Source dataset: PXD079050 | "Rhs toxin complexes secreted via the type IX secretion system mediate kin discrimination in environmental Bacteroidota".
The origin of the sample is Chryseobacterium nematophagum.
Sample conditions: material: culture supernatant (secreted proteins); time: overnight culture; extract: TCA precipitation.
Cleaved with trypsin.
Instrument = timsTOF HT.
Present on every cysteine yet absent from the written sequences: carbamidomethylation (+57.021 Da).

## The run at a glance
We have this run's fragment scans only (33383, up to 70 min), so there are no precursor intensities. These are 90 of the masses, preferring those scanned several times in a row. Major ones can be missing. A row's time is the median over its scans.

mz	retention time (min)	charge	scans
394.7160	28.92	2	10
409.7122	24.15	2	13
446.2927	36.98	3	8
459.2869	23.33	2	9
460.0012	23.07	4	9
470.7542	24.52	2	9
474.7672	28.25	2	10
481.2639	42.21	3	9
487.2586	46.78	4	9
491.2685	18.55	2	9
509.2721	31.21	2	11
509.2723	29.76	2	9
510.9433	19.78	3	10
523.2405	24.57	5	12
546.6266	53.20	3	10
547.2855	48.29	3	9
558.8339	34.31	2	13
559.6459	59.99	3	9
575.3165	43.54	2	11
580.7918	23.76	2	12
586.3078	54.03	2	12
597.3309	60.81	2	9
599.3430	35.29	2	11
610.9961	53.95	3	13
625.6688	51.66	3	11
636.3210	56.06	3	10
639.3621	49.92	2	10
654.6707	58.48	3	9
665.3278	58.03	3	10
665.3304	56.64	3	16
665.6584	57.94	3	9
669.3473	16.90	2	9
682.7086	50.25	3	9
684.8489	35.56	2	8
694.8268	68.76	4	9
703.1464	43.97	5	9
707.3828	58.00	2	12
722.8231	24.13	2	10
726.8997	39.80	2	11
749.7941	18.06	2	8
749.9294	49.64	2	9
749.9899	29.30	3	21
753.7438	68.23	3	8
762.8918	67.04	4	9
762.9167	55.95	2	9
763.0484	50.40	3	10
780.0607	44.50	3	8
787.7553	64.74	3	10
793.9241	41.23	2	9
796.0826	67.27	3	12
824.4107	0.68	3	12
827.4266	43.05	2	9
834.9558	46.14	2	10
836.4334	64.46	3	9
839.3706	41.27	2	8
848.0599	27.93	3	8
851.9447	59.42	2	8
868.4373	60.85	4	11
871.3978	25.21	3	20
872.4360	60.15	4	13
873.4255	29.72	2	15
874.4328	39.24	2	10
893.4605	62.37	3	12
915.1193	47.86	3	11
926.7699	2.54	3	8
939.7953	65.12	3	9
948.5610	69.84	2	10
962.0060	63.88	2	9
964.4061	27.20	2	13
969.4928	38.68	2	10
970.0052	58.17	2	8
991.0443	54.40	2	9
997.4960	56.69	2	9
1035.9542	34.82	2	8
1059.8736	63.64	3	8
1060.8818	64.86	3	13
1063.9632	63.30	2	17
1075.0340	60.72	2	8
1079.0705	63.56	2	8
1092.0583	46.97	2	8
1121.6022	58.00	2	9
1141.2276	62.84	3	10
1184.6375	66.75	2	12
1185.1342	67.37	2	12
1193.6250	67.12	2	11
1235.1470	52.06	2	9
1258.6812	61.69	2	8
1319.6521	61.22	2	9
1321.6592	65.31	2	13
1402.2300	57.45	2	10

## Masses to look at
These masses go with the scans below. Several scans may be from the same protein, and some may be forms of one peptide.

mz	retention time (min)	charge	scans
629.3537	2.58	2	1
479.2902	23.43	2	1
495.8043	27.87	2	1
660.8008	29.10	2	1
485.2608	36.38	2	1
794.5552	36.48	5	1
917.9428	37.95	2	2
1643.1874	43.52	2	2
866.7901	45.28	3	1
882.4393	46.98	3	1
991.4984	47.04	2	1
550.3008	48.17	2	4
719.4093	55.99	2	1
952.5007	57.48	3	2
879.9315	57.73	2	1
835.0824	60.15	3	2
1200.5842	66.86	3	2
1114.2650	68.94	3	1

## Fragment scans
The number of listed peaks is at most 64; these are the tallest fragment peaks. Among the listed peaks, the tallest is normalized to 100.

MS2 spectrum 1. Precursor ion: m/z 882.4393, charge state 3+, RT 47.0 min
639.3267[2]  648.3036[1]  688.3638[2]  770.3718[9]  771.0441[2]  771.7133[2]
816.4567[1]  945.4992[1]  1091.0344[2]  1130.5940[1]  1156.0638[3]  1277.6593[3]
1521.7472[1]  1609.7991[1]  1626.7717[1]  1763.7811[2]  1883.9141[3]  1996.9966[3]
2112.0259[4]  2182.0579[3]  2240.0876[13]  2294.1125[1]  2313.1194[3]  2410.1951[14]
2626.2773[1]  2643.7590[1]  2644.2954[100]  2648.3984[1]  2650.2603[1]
Peak identities: no ion series assigned
Peptide matches: no peptide assigned
Seems to contain ions of: SFVAGADIKEFSDFGQEKAEELAR, charge 3, m/z 882.10; its peaks: b7 648.30, y6 688.36, y7 816.46, y8 945.50, y14 1626.77, y16 1883.91, y17 1997.00, y18 2112.03, y20 2240.09, y22 2410.20

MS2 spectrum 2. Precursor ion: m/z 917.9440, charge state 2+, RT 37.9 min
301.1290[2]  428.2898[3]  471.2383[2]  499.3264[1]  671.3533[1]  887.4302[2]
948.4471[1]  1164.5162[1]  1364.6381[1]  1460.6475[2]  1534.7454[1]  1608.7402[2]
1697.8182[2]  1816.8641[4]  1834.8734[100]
Peak identities:
  948.45 y8
  1164.52 y10
  1364.64 y12
  1534.75 y14
  1697.82 y15
  301.13 b2
  471.24 b4
  671.35 b6
  887.43 b8
  1460.65 b13
  1834.87 precursor
Peptide matches: {"HYGISITDLCGNEVEK": "90%"}
From: D-alanine--D-alanine ligase (ddl, A0A3M7LDL0)

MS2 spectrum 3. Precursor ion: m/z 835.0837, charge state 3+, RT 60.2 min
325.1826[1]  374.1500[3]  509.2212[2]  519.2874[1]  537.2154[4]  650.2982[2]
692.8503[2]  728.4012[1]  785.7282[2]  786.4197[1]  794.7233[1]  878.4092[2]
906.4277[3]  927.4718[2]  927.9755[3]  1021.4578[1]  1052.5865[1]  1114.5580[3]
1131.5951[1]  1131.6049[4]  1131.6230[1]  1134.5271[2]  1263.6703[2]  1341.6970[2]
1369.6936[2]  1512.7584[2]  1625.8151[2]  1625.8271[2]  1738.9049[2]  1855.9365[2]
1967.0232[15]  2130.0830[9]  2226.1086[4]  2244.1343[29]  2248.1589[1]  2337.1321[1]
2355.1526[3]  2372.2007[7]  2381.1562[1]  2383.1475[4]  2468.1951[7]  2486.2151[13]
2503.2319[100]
Peak identities:
  519.29 y4
  906.43 y8
  1021.46 y9
  692.85 y12++
  1512.76 y13
  1625.83 y14
  1738.90 y15
  927.47 y16++
  1967.02 y17
  2130.08 y18
  2244.13 y19
  2372.20 y20
  374.15 b3
  537.22 b4
  650.30 b5
  878.41 b7
  1369.69 b11
  2226.11 y19-H2O
  2355.15 y20-NH3
  509.22 a4
  1341.70 a11
  2503.23 precursor
  927.98 y16++ isotope
Peptide matches: {"MQNYLDLLQHIIDNGTDKTDR": "99%"}
From: Thymidylate synthase (thyA, A0A3M7L9M7)

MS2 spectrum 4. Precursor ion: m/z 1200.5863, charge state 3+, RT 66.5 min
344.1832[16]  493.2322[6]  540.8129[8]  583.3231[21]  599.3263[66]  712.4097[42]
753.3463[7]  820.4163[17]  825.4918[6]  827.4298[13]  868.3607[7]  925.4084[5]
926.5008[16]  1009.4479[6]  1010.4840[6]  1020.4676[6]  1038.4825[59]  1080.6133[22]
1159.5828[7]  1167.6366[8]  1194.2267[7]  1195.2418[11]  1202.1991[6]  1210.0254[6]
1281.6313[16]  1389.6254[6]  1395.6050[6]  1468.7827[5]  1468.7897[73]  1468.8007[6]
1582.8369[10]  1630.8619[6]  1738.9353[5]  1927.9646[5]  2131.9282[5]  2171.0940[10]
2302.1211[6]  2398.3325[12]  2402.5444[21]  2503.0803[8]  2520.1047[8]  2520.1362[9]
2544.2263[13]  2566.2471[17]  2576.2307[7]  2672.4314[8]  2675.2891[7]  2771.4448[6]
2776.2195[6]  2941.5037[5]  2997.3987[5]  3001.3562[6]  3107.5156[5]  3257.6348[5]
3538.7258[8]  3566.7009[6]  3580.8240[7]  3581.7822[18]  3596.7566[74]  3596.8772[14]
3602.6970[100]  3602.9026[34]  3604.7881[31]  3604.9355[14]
Peak identities:
  599.33 y5
  712.41 y6
  825.49 y7
  1080.61 y10
  540.81 y10++
  1167.64 y11
  1468.79 y14
  1582.84 y15
  2171.09 y20
  2302.12 y21
  1281.63 y23++
  2675.29 y24
  3107.52 y28
  493.23 b4
  753.35 b6
  868.36 b7
  925.41 b8
  1038.48 b9
  2131.93 b18
  2520.10 b22
  3001.36 b27
  2544.23 y23-H2O
  1020.47 b9-H2O
  2503.08 b22-NH3
  1010.48 a9
Peptide matches: {"SEYILM[+15.9949]DGIPYMLEMNTNPGFSPASILPQQAR": "90%"}
From: D-alanine--D-alanine ligase (ddl, A0A3M7LDL0)

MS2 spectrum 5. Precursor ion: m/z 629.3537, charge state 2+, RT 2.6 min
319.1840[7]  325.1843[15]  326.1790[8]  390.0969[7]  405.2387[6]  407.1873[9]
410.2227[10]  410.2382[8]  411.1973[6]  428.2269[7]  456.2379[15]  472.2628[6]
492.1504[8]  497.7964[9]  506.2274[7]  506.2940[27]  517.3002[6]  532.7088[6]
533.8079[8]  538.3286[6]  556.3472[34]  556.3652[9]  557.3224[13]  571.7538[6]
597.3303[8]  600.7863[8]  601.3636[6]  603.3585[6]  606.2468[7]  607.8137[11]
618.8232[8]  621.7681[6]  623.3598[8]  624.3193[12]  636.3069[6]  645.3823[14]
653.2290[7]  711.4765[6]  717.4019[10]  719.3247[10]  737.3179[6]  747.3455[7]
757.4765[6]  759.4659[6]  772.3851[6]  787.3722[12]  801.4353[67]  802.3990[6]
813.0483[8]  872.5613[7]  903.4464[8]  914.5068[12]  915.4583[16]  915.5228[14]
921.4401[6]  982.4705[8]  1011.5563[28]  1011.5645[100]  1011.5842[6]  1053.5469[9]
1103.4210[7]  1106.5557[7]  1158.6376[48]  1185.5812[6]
Peak identities:
  556.35 y5
  801.44 y7
  914.51 y8
  1011.56 y9
  506.29 y9++
  1158.64 y10
  410.24 int. PALQ
  624.32 int. PINMPA
Peptide matches: {"VFPINMPALQK": "99%"}
From: Large ribosomal subunit protein bL19 (rplS, A0A3M7L7K1)

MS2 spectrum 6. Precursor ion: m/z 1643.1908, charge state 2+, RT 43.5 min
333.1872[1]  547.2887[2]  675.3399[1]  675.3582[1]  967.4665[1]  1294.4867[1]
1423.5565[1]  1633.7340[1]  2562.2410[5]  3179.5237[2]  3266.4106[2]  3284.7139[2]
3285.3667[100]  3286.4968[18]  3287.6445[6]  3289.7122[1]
Peak identities:
  333.19 y2
  547.29 y4
  675.34 y6
  967.47 y8
  1294.49 b11
  1423.56 b12
  3285.37 precursor
Peptide matches: {"ITDECINCGACEPECPNNAIYEGAVDWK": "60%", "something else": "40%"}
From: 4Fe-4S dicluster domain-containing protein (D1631_10120, A0A3M7LEG3), if the peptide is right

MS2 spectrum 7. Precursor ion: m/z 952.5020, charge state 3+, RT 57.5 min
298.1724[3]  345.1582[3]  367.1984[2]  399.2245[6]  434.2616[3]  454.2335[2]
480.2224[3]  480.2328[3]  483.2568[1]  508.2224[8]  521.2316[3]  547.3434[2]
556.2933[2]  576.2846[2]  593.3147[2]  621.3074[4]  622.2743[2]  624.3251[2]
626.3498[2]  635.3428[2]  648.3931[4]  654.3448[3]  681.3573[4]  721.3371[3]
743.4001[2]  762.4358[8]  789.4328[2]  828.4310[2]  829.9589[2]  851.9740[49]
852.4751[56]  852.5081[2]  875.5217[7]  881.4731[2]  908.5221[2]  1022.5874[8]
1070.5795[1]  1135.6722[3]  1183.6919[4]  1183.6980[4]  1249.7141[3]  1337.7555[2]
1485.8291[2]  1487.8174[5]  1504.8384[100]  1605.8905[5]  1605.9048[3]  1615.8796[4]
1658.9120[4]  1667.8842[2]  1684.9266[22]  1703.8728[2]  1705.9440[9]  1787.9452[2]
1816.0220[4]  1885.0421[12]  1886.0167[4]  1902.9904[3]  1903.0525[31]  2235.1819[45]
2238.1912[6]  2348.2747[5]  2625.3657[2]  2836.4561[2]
Peak identities: no ion series assigned
Peptide matches: no confident match

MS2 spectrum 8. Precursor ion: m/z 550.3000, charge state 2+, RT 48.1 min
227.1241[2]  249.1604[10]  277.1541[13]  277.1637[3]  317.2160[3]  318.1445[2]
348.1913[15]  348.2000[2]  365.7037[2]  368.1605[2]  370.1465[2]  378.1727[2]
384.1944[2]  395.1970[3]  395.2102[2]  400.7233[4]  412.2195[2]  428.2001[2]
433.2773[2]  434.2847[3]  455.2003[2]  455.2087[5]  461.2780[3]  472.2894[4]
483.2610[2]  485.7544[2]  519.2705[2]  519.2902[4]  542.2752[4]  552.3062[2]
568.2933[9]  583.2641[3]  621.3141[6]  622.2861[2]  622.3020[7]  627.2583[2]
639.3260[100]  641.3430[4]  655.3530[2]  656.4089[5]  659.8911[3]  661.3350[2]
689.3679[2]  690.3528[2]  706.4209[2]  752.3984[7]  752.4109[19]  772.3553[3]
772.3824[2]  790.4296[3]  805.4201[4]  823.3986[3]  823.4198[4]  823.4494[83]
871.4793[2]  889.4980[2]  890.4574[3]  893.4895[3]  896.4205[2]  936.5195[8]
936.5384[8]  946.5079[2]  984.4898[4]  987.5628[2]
Peak identities:
  395.21 y3
  542.28 y4
  639.33 y5
  752.41 y6
  823.45 y7
  412.22 y7++
  936.54 y8
  277.15 b2
  348.19 b3
  461.28 b4
  378.17 y3-NH3
  622.30 y5-NH3
  249.16 a2
  368.16 int. FGY
Peptide matches: {"YLALPFGYR": "99%"}
From: Imm33-like domain-containing protein (D1632_14105, A0A3M7L925)

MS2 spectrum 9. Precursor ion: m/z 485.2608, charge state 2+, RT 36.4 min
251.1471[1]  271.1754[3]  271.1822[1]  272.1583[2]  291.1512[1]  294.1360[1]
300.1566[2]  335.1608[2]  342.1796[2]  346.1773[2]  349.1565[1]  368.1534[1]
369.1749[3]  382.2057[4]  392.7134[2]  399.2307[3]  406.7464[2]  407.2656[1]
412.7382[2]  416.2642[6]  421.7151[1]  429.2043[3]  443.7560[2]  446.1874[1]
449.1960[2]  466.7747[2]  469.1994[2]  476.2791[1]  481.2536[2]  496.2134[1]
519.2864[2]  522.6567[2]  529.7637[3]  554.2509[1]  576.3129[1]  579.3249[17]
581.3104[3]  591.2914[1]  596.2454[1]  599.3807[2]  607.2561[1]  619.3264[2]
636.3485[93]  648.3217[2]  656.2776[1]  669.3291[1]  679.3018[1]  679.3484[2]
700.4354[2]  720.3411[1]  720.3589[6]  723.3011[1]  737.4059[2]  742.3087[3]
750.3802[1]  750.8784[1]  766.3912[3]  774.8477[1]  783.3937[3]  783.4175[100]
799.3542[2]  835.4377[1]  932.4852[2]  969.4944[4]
Peak identities:
  416.26 y3
  579.32 y4
  636.35 y5
  783.42 y6
  271.18 y2-NH3
  399.23 y3-NH3
  619.33 y5-NH3
  766.39 y6-NH3
Peptide matches: {"SVFGYQLR": "98%"}
From: Thymidylate synthase (thyA, A0A3M7L9M7)

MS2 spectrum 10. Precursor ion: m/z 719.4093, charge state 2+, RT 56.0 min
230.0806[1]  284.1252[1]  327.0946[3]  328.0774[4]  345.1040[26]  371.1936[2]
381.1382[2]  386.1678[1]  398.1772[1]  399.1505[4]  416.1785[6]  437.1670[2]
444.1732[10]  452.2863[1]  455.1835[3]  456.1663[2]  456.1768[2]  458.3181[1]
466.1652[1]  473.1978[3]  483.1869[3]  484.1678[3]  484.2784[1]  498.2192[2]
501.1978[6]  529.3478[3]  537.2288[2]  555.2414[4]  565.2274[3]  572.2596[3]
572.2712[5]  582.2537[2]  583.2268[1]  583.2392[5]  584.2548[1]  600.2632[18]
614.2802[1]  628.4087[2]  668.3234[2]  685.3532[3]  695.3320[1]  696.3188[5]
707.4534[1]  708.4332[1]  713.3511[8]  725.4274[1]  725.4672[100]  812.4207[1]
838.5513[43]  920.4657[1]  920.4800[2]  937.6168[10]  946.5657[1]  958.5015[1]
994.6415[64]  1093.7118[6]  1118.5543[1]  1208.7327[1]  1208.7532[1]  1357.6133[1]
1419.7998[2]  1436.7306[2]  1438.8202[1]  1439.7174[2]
Peak identities:
  529.35 y4
  628.41 y5
  1208.73 y10
Peptide matches: {"TQFFKGTVIQLR": "30%", "something else": "70%"}
From: Large ribosomal subunit protein bL19 (rplS, A0A3M7L7K1), if the peptide is right

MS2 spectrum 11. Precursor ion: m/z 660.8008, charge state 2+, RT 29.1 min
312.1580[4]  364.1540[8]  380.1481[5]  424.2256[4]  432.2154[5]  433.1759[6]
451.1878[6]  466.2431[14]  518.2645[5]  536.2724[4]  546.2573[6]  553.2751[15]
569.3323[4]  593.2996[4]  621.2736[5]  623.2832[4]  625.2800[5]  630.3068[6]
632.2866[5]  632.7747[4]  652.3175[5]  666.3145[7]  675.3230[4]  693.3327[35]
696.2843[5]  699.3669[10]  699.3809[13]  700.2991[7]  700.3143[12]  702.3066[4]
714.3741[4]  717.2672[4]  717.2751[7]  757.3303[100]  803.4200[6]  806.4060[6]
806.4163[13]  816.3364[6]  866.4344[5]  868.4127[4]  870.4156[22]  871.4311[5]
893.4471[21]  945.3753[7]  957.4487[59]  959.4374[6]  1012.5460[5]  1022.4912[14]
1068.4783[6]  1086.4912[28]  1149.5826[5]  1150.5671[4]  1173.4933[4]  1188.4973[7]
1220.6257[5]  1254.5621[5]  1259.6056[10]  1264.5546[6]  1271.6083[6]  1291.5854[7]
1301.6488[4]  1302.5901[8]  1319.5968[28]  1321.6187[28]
Peak identities:
  466.24 y4
  553.28 y5
  700.31 y6
  757.33 y7
  870.42 y8
  957.45 y9
  1086.49 y10
  625.28 y11++
  364.15 b3
  451.19 b4
  693.33 y7-CH4SO
  806.42 y8-CH4SO
  893.45 y9-CH4SO
  1022.49 y10-CH4SO
  1068.48 y10-H2O
  433.18 b4-H2O
  546.26 b5-H2O
  380.15 int. YES
Peptide matches: {"AYESLGM[+15.9949]SGFSR": "99%"}
From: D-alanine--D-alanine ligase (ddl, A0A3M7LDL0)

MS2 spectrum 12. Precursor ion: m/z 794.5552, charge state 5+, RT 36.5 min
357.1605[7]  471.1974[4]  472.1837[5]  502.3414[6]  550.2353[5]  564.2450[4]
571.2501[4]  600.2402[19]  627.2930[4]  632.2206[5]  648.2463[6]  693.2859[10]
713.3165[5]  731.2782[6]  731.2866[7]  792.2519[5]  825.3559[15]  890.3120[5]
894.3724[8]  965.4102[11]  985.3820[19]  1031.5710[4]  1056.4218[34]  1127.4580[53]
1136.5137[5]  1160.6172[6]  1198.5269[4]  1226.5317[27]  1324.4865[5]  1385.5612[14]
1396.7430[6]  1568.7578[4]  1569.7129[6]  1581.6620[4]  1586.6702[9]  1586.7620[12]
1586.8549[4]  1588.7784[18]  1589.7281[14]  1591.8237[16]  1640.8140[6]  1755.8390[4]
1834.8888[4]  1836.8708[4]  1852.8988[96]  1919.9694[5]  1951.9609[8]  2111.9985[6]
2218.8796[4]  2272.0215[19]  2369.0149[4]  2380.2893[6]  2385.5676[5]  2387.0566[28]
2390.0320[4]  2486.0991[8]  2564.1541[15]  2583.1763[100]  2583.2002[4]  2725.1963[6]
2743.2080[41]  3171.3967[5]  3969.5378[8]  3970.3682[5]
Peak identities:
  502.34 y4
  1031.57 y9
  1160.62 y10
  1396.74 y12
  1640.81 y14
  1755.84 y15
  1852.90 y16
  1951.96 y17
  2112.00 y18
  2272.02 y19
  1136.51 y19++
  2387.06 y20
  2486.10 y21
  2583.18 y22
  2743.21 y23
  471.20 b4
  600.24 b5
  825.36 b7
  985.38 b8
  1056.42 b9
  1127.46 b10
  1226.53 b11
  1834.89 y16-H2O
  2369.01 y20-H2O
  2725.20 y23-H2O
  1198.53 a11
  357.16 int. VCP
  472.18 int. CPVD
  627.29 int. PQCAAV
  632.22 int. PVDCC
  693.29 int. PDEDHV
  731.29 int. PVDCCV
Peptide matches: {"GFHEEPQCAAVCPVDCCVPDEDHVESEEALLNKK": "99%"}
From: 4Fe-4S dicluster domain-containing protein (D1631_10120, A0A3M7LEG3)

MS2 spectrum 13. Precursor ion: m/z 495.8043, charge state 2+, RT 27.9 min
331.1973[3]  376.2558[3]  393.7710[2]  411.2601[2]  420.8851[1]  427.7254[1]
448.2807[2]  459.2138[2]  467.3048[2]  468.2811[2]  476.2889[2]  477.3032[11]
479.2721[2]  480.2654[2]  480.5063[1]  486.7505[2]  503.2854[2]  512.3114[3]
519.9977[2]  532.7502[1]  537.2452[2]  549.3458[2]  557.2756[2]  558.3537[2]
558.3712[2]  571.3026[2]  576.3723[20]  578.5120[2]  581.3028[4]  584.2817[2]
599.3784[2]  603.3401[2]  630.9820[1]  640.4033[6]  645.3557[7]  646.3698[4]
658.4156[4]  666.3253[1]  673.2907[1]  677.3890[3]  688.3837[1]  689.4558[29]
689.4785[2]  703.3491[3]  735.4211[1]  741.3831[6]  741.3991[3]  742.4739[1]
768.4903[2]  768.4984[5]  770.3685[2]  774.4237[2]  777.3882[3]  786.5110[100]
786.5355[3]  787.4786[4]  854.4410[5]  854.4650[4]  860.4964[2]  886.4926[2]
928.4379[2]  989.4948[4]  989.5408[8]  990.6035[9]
Peak identities:
  376.26 y3
  477.30 y4
  576.37 y5
  689.46 y6
  786.51 y7
  768.50 y7-H2O
  990.60 precursor
  331.20 int. TTK
  411.26 int. PLVT
  512.31 int. PLVTT
  640.40 int. PLVTTK
Peptide matches: {"GFPLVTTKK": "99%"}
From: Thymidylate synthase (thyA, A0A3M7L9M7)

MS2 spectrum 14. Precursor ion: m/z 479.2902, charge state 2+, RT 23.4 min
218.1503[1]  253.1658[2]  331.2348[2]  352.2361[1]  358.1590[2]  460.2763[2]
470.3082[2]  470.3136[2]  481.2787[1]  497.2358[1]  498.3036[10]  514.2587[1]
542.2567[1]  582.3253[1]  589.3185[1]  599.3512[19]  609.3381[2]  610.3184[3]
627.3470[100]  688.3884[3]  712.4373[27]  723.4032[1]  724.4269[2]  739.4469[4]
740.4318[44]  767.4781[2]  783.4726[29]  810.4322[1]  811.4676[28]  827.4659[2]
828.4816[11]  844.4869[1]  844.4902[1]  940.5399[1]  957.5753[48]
Peak identities:
  218.15 y2
  331.23 y3
  460.28 y4
  589.32 y5
  688.39 y6
  844.49 y7
  498.30 b4
  627.35 b5
  740.43 b6
  811.47 b7
  827.47 y7-NH3
  253.17 b2-NH3
  352.24 b3-NH3
  481.28 b4-NH3
  609.34 b5-H2O
  610.32 b5-NH3
  723.40 b6-NH3
  470.31 a4
  599.35 a5
  712.44 a6
  783.47 a7
  957.58 precursor
  358.16 int. VEE
  514.26 int. RVEE
Peptide matches: {"IRVEEIAK": "99%"}
From: D-alanine--D-alanine ligase (ddl, A0A3M7LDL0)

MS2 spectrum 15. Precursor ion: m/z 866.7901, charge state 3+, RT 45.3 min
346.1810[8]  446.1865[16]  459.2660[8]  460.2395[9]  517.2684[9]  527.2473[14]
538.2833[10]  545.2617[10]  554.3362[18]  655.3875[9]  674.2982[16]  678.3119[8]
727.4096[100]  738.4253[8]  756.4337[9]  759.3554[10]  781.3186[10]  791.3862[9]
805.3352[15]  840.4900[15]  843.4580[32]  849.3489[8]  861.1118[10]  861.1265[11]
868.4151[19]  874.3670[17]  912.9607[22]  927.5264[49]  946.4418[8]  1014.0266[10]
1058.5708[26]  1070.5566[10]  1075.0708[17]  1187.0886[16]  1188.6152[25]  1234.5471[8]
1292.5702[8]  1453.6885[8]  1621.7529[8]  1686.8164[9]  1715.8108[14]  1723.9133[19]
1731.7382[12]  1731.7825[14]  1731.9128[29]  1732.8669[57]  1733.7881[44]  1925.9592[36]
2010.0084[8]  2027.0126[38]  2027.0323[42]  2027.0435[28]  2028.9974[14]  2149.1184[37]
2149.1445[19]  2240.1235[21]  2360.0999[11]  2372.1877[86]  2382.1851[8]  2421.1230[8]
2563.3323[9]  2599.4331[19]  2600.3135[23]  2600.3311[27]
Peak identities:
  843.46 y7
  727.41 y13++
  912.96 y16++
  1925.96 y17
  2027.01 y18
  1014.03 y18++
  1070.56 y19++
  2372.19 y21
  459.27 b4
  2010.01 y18-NH3
  554.34 b5-H2O
  655.39 b6-H2O
  756.43 b7-H2O
  861.11 precursor-NH3+++
  346.18 int. IMT
Peptide matches: {"IIMTLTTPNCPVAETLPQEVKDK": "90%"}
From: SUF system Fe-S cluster assembly protein (D1632_02565, A0A3M7LFK1)

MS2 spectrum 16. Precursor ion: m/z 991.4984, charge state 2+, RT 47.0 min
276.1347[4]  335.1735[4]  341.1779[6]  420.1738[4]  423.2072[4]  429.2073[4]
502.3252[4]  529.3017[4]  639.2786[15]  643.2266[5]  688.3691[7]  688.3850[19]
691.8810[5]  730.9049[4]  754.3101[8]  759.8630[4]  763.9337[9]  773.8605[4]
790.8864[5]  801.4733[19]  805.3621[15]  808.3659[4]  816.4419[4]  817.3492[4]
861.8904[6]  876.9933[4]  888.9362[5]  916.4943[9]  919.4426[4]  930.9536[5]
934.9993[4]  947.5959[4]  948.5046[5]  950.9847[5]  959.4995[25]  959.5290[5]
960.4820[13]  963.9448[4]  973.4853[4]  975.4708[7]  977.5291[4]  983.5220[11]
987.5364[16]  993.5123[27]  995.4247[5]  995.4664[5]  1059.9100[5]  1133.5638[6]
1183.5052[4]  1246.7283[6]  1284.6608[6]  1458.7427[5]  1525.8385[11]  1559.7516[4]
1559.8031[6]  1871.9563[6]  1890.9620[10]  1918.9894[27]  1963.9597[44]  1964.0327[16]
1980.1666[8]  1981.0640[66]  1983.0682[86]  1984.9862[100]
Peak identities:
  502.33 y4
  688.39 y6
  801.47 y7
  916.49 y8
  987.54 y9
  1458.74 y13
  1559.80 y14
  276.13 b2
  423.21 b3
  639.28 b5
  754.31 b6
  995.47 b8
  805.36 b14++
  861.89 b15++
  959.50 precursor-CH4SO++
Peptide matches: {"M[+15.9949]KFTDDQIADIGEEIIK": "99%"}
From: SUF system Fe-S cluster assembly protein (D1632_02565, A0A3M7LFK1)

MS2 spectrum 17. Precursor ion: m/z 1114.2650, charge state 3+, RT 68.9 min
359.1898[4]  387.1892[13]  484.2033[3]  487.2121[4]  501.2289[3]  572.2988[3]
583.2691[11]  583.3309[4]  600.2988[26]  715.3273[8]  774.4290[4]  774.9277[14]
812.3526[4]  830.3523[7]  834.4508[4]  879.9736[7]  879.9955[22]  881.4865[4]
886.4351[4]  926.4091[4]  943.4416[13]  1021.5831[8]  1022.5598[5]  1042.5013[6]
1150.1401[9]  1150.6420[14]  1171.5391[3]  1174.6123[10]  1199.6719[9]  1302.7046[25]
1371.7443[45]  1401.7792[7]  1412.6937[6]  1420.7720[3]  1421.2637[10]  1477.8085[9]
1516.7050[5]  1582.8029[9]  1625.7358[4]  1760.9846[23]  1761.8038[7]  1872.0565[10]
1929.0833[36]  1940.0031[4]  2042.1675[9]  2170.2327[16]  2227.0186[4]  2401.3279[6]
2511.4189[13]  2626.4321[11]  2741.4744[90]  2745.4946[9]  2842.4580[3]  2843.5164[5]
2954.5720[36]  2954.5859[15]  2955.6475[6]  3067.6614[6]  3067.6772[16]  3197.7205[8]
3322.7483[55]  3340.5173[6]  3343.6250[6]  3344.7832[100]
Peak identities:
  1174.61 y12
  1302.70 y13
  1401.78 y14
  774.93 y15++
  880.00 y17++
  1872.06 y18
  1929.08 y19
  2042.17 y20
  1021.58 y20++
  2170.23 y21
  1150.14 y22++
  1199.67 y23++
  2511.42 y24
  2626.43 y25
  2741.47 y26
  1420.77 y27++
  2954.59 y28
  1477.81 y28++
  3067.66 y29
  387.19 b4
  501.23 b5
  600.30 b6
  715.33 b7
  830.35 b8
  943.44 b9
  1042.50 b10
  1171.54 b11
  1412.69 b13
  1582.80 b15
  1940.00 b18
  484.20 b5-NH3
  583.27 b6-NH3
  812.35 b8-H2O
  926.41 b9-NH3
  1150.64 y22++ isotope
  1421.26 y27++ isotope
Peptide matches: {"GSEINVDDIVEQLGLPLFVKPNQSGSSLGISK": "99%"}
From: D-alanine--D-alanine ligase (ddl, A0A3M7LDL0)

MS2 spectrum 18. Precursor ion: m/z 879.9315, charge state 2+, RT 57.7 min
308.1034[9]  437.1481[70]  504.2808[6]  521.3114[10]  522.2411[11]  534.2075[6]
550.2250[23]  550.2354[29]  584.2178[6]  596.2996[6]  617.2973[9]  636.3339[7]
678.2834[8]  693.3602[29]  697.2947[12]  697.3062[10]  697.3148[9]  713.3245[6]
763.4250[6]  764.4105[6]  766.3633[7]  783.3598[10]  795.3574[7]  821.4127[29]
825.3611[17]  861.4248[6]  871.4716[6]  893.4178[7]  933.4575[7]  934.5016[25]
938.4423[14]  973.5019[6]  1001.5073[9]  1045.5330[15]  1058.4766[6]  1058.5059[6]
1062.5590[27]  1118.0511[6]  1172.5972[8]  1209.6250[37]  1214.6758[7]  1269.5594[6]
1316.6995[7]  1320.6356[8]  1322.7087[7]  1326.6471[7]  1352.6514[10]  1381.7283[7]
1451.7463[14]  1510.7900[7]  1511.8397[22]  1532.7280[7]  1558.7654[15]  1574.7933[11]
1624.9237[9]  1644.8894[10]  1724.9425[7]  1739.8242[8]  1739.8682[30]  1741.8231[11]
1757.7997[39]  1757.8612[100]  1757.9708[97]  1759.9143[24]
Peak identities:
  521.31 y4
  636.33 y5
  693.36 y6
  821.41 y7
  934.50 y8
  1062.56 y9
  1209.63 y10
  1322.71 y11
  1451.75 y12
  308.10 b2
  437.15 b3
  550.24 b4
  697.31 b5
  825.36 b6
  938.44 b7
  504.28 y4-NH3
  1045.53 y9-NH3
  522.24 a4
Peptide matches: {"CFEIFQIQGDNFLK": "99%"}
From: Lipoprotein (D1632_12640, A0A3M7L912)

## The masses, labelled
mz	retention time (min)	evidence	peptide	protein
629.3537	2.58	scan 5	VFPINMPALQK	rplS
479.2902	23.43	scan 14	IRVEEIAK	ddl
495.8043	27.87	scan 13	GFPLVTTKK	thyA
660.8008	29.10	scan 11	AYESLGM[+15.9949]SGFSR	ddl
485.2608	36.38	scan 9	SVFGYQLR	thyA
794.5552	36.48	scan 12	GFHEEPQCAAVCPVDCCVPDEDHVESEEALLNKK	4Fe-4S dicluster domain-containing protein (A0A3M7LEG3)
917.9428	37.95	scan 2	HYGISITDLCGNEVEK	ddl
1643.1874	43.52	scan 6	ITDECINCGACEPECPNNAIYEGAVDWK (uncertain)	4Fe-4S dicluster domain-containing protein (A0A3M7LEG3), if the peptide is right
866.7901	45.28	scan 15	IIMTLTTPNCPVAETLPQEVKDK	SUF system Fe-S cluster assembly protein (A0A3M7LFK1)
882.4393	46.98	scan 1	not assigned	-
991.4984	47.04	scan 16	M[+15.9949]KFTDDQIADIGEEIIK	SUF system Fe-S cluster assembly protein (A0A3M7LFK1)
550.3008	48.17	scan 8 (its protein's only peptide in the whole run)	YLALPFGYR	Imm33-like domain-containing protein (A0A3M7L925) (rests on one peptide)
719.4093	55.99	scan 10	TQFFKGTVIQLR (only a guess)	rplS, if the peptide is right
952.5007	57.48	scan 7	not assigned	-
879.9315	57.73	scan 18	CFEIFQIQGDNFLK	Lipoprotein (A0A3M7L912)
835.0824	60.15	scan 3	MQNYLDLLQHIIDNGTDKTDR	thyA
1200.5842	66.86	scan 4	SEYILM[+15.9949]DGIPYMLEMNTNPGFSPASILPQQAR	ddl
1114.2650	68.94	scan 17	GSEINVDDIVEQLGLPLFVKPNQSGSSLGISK	ddl

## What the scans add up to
- Scans 2, 4, 11, 14 and 17: 5 peptides of D-alanine--D-alanine ligase (ddl, A0A3M7LDL0). These scans cover residues 141-172, 254-261 and 263-322 of its 329 residues.
- Scans 3, 9 and 13: 3 peptides of Thymidylate synthase (thyA, A0A3M7L9M7). These scans cover residues 1-21, 28-35 and 41-49 of its 264 residues.
- Scans 15 and 16: 2 peptides of SUF system Fe-S cluster assembly protein (D1632_02565, A0A3M7LFK1). These scans cover residues 1-17 and 50-72 of its 108 residues.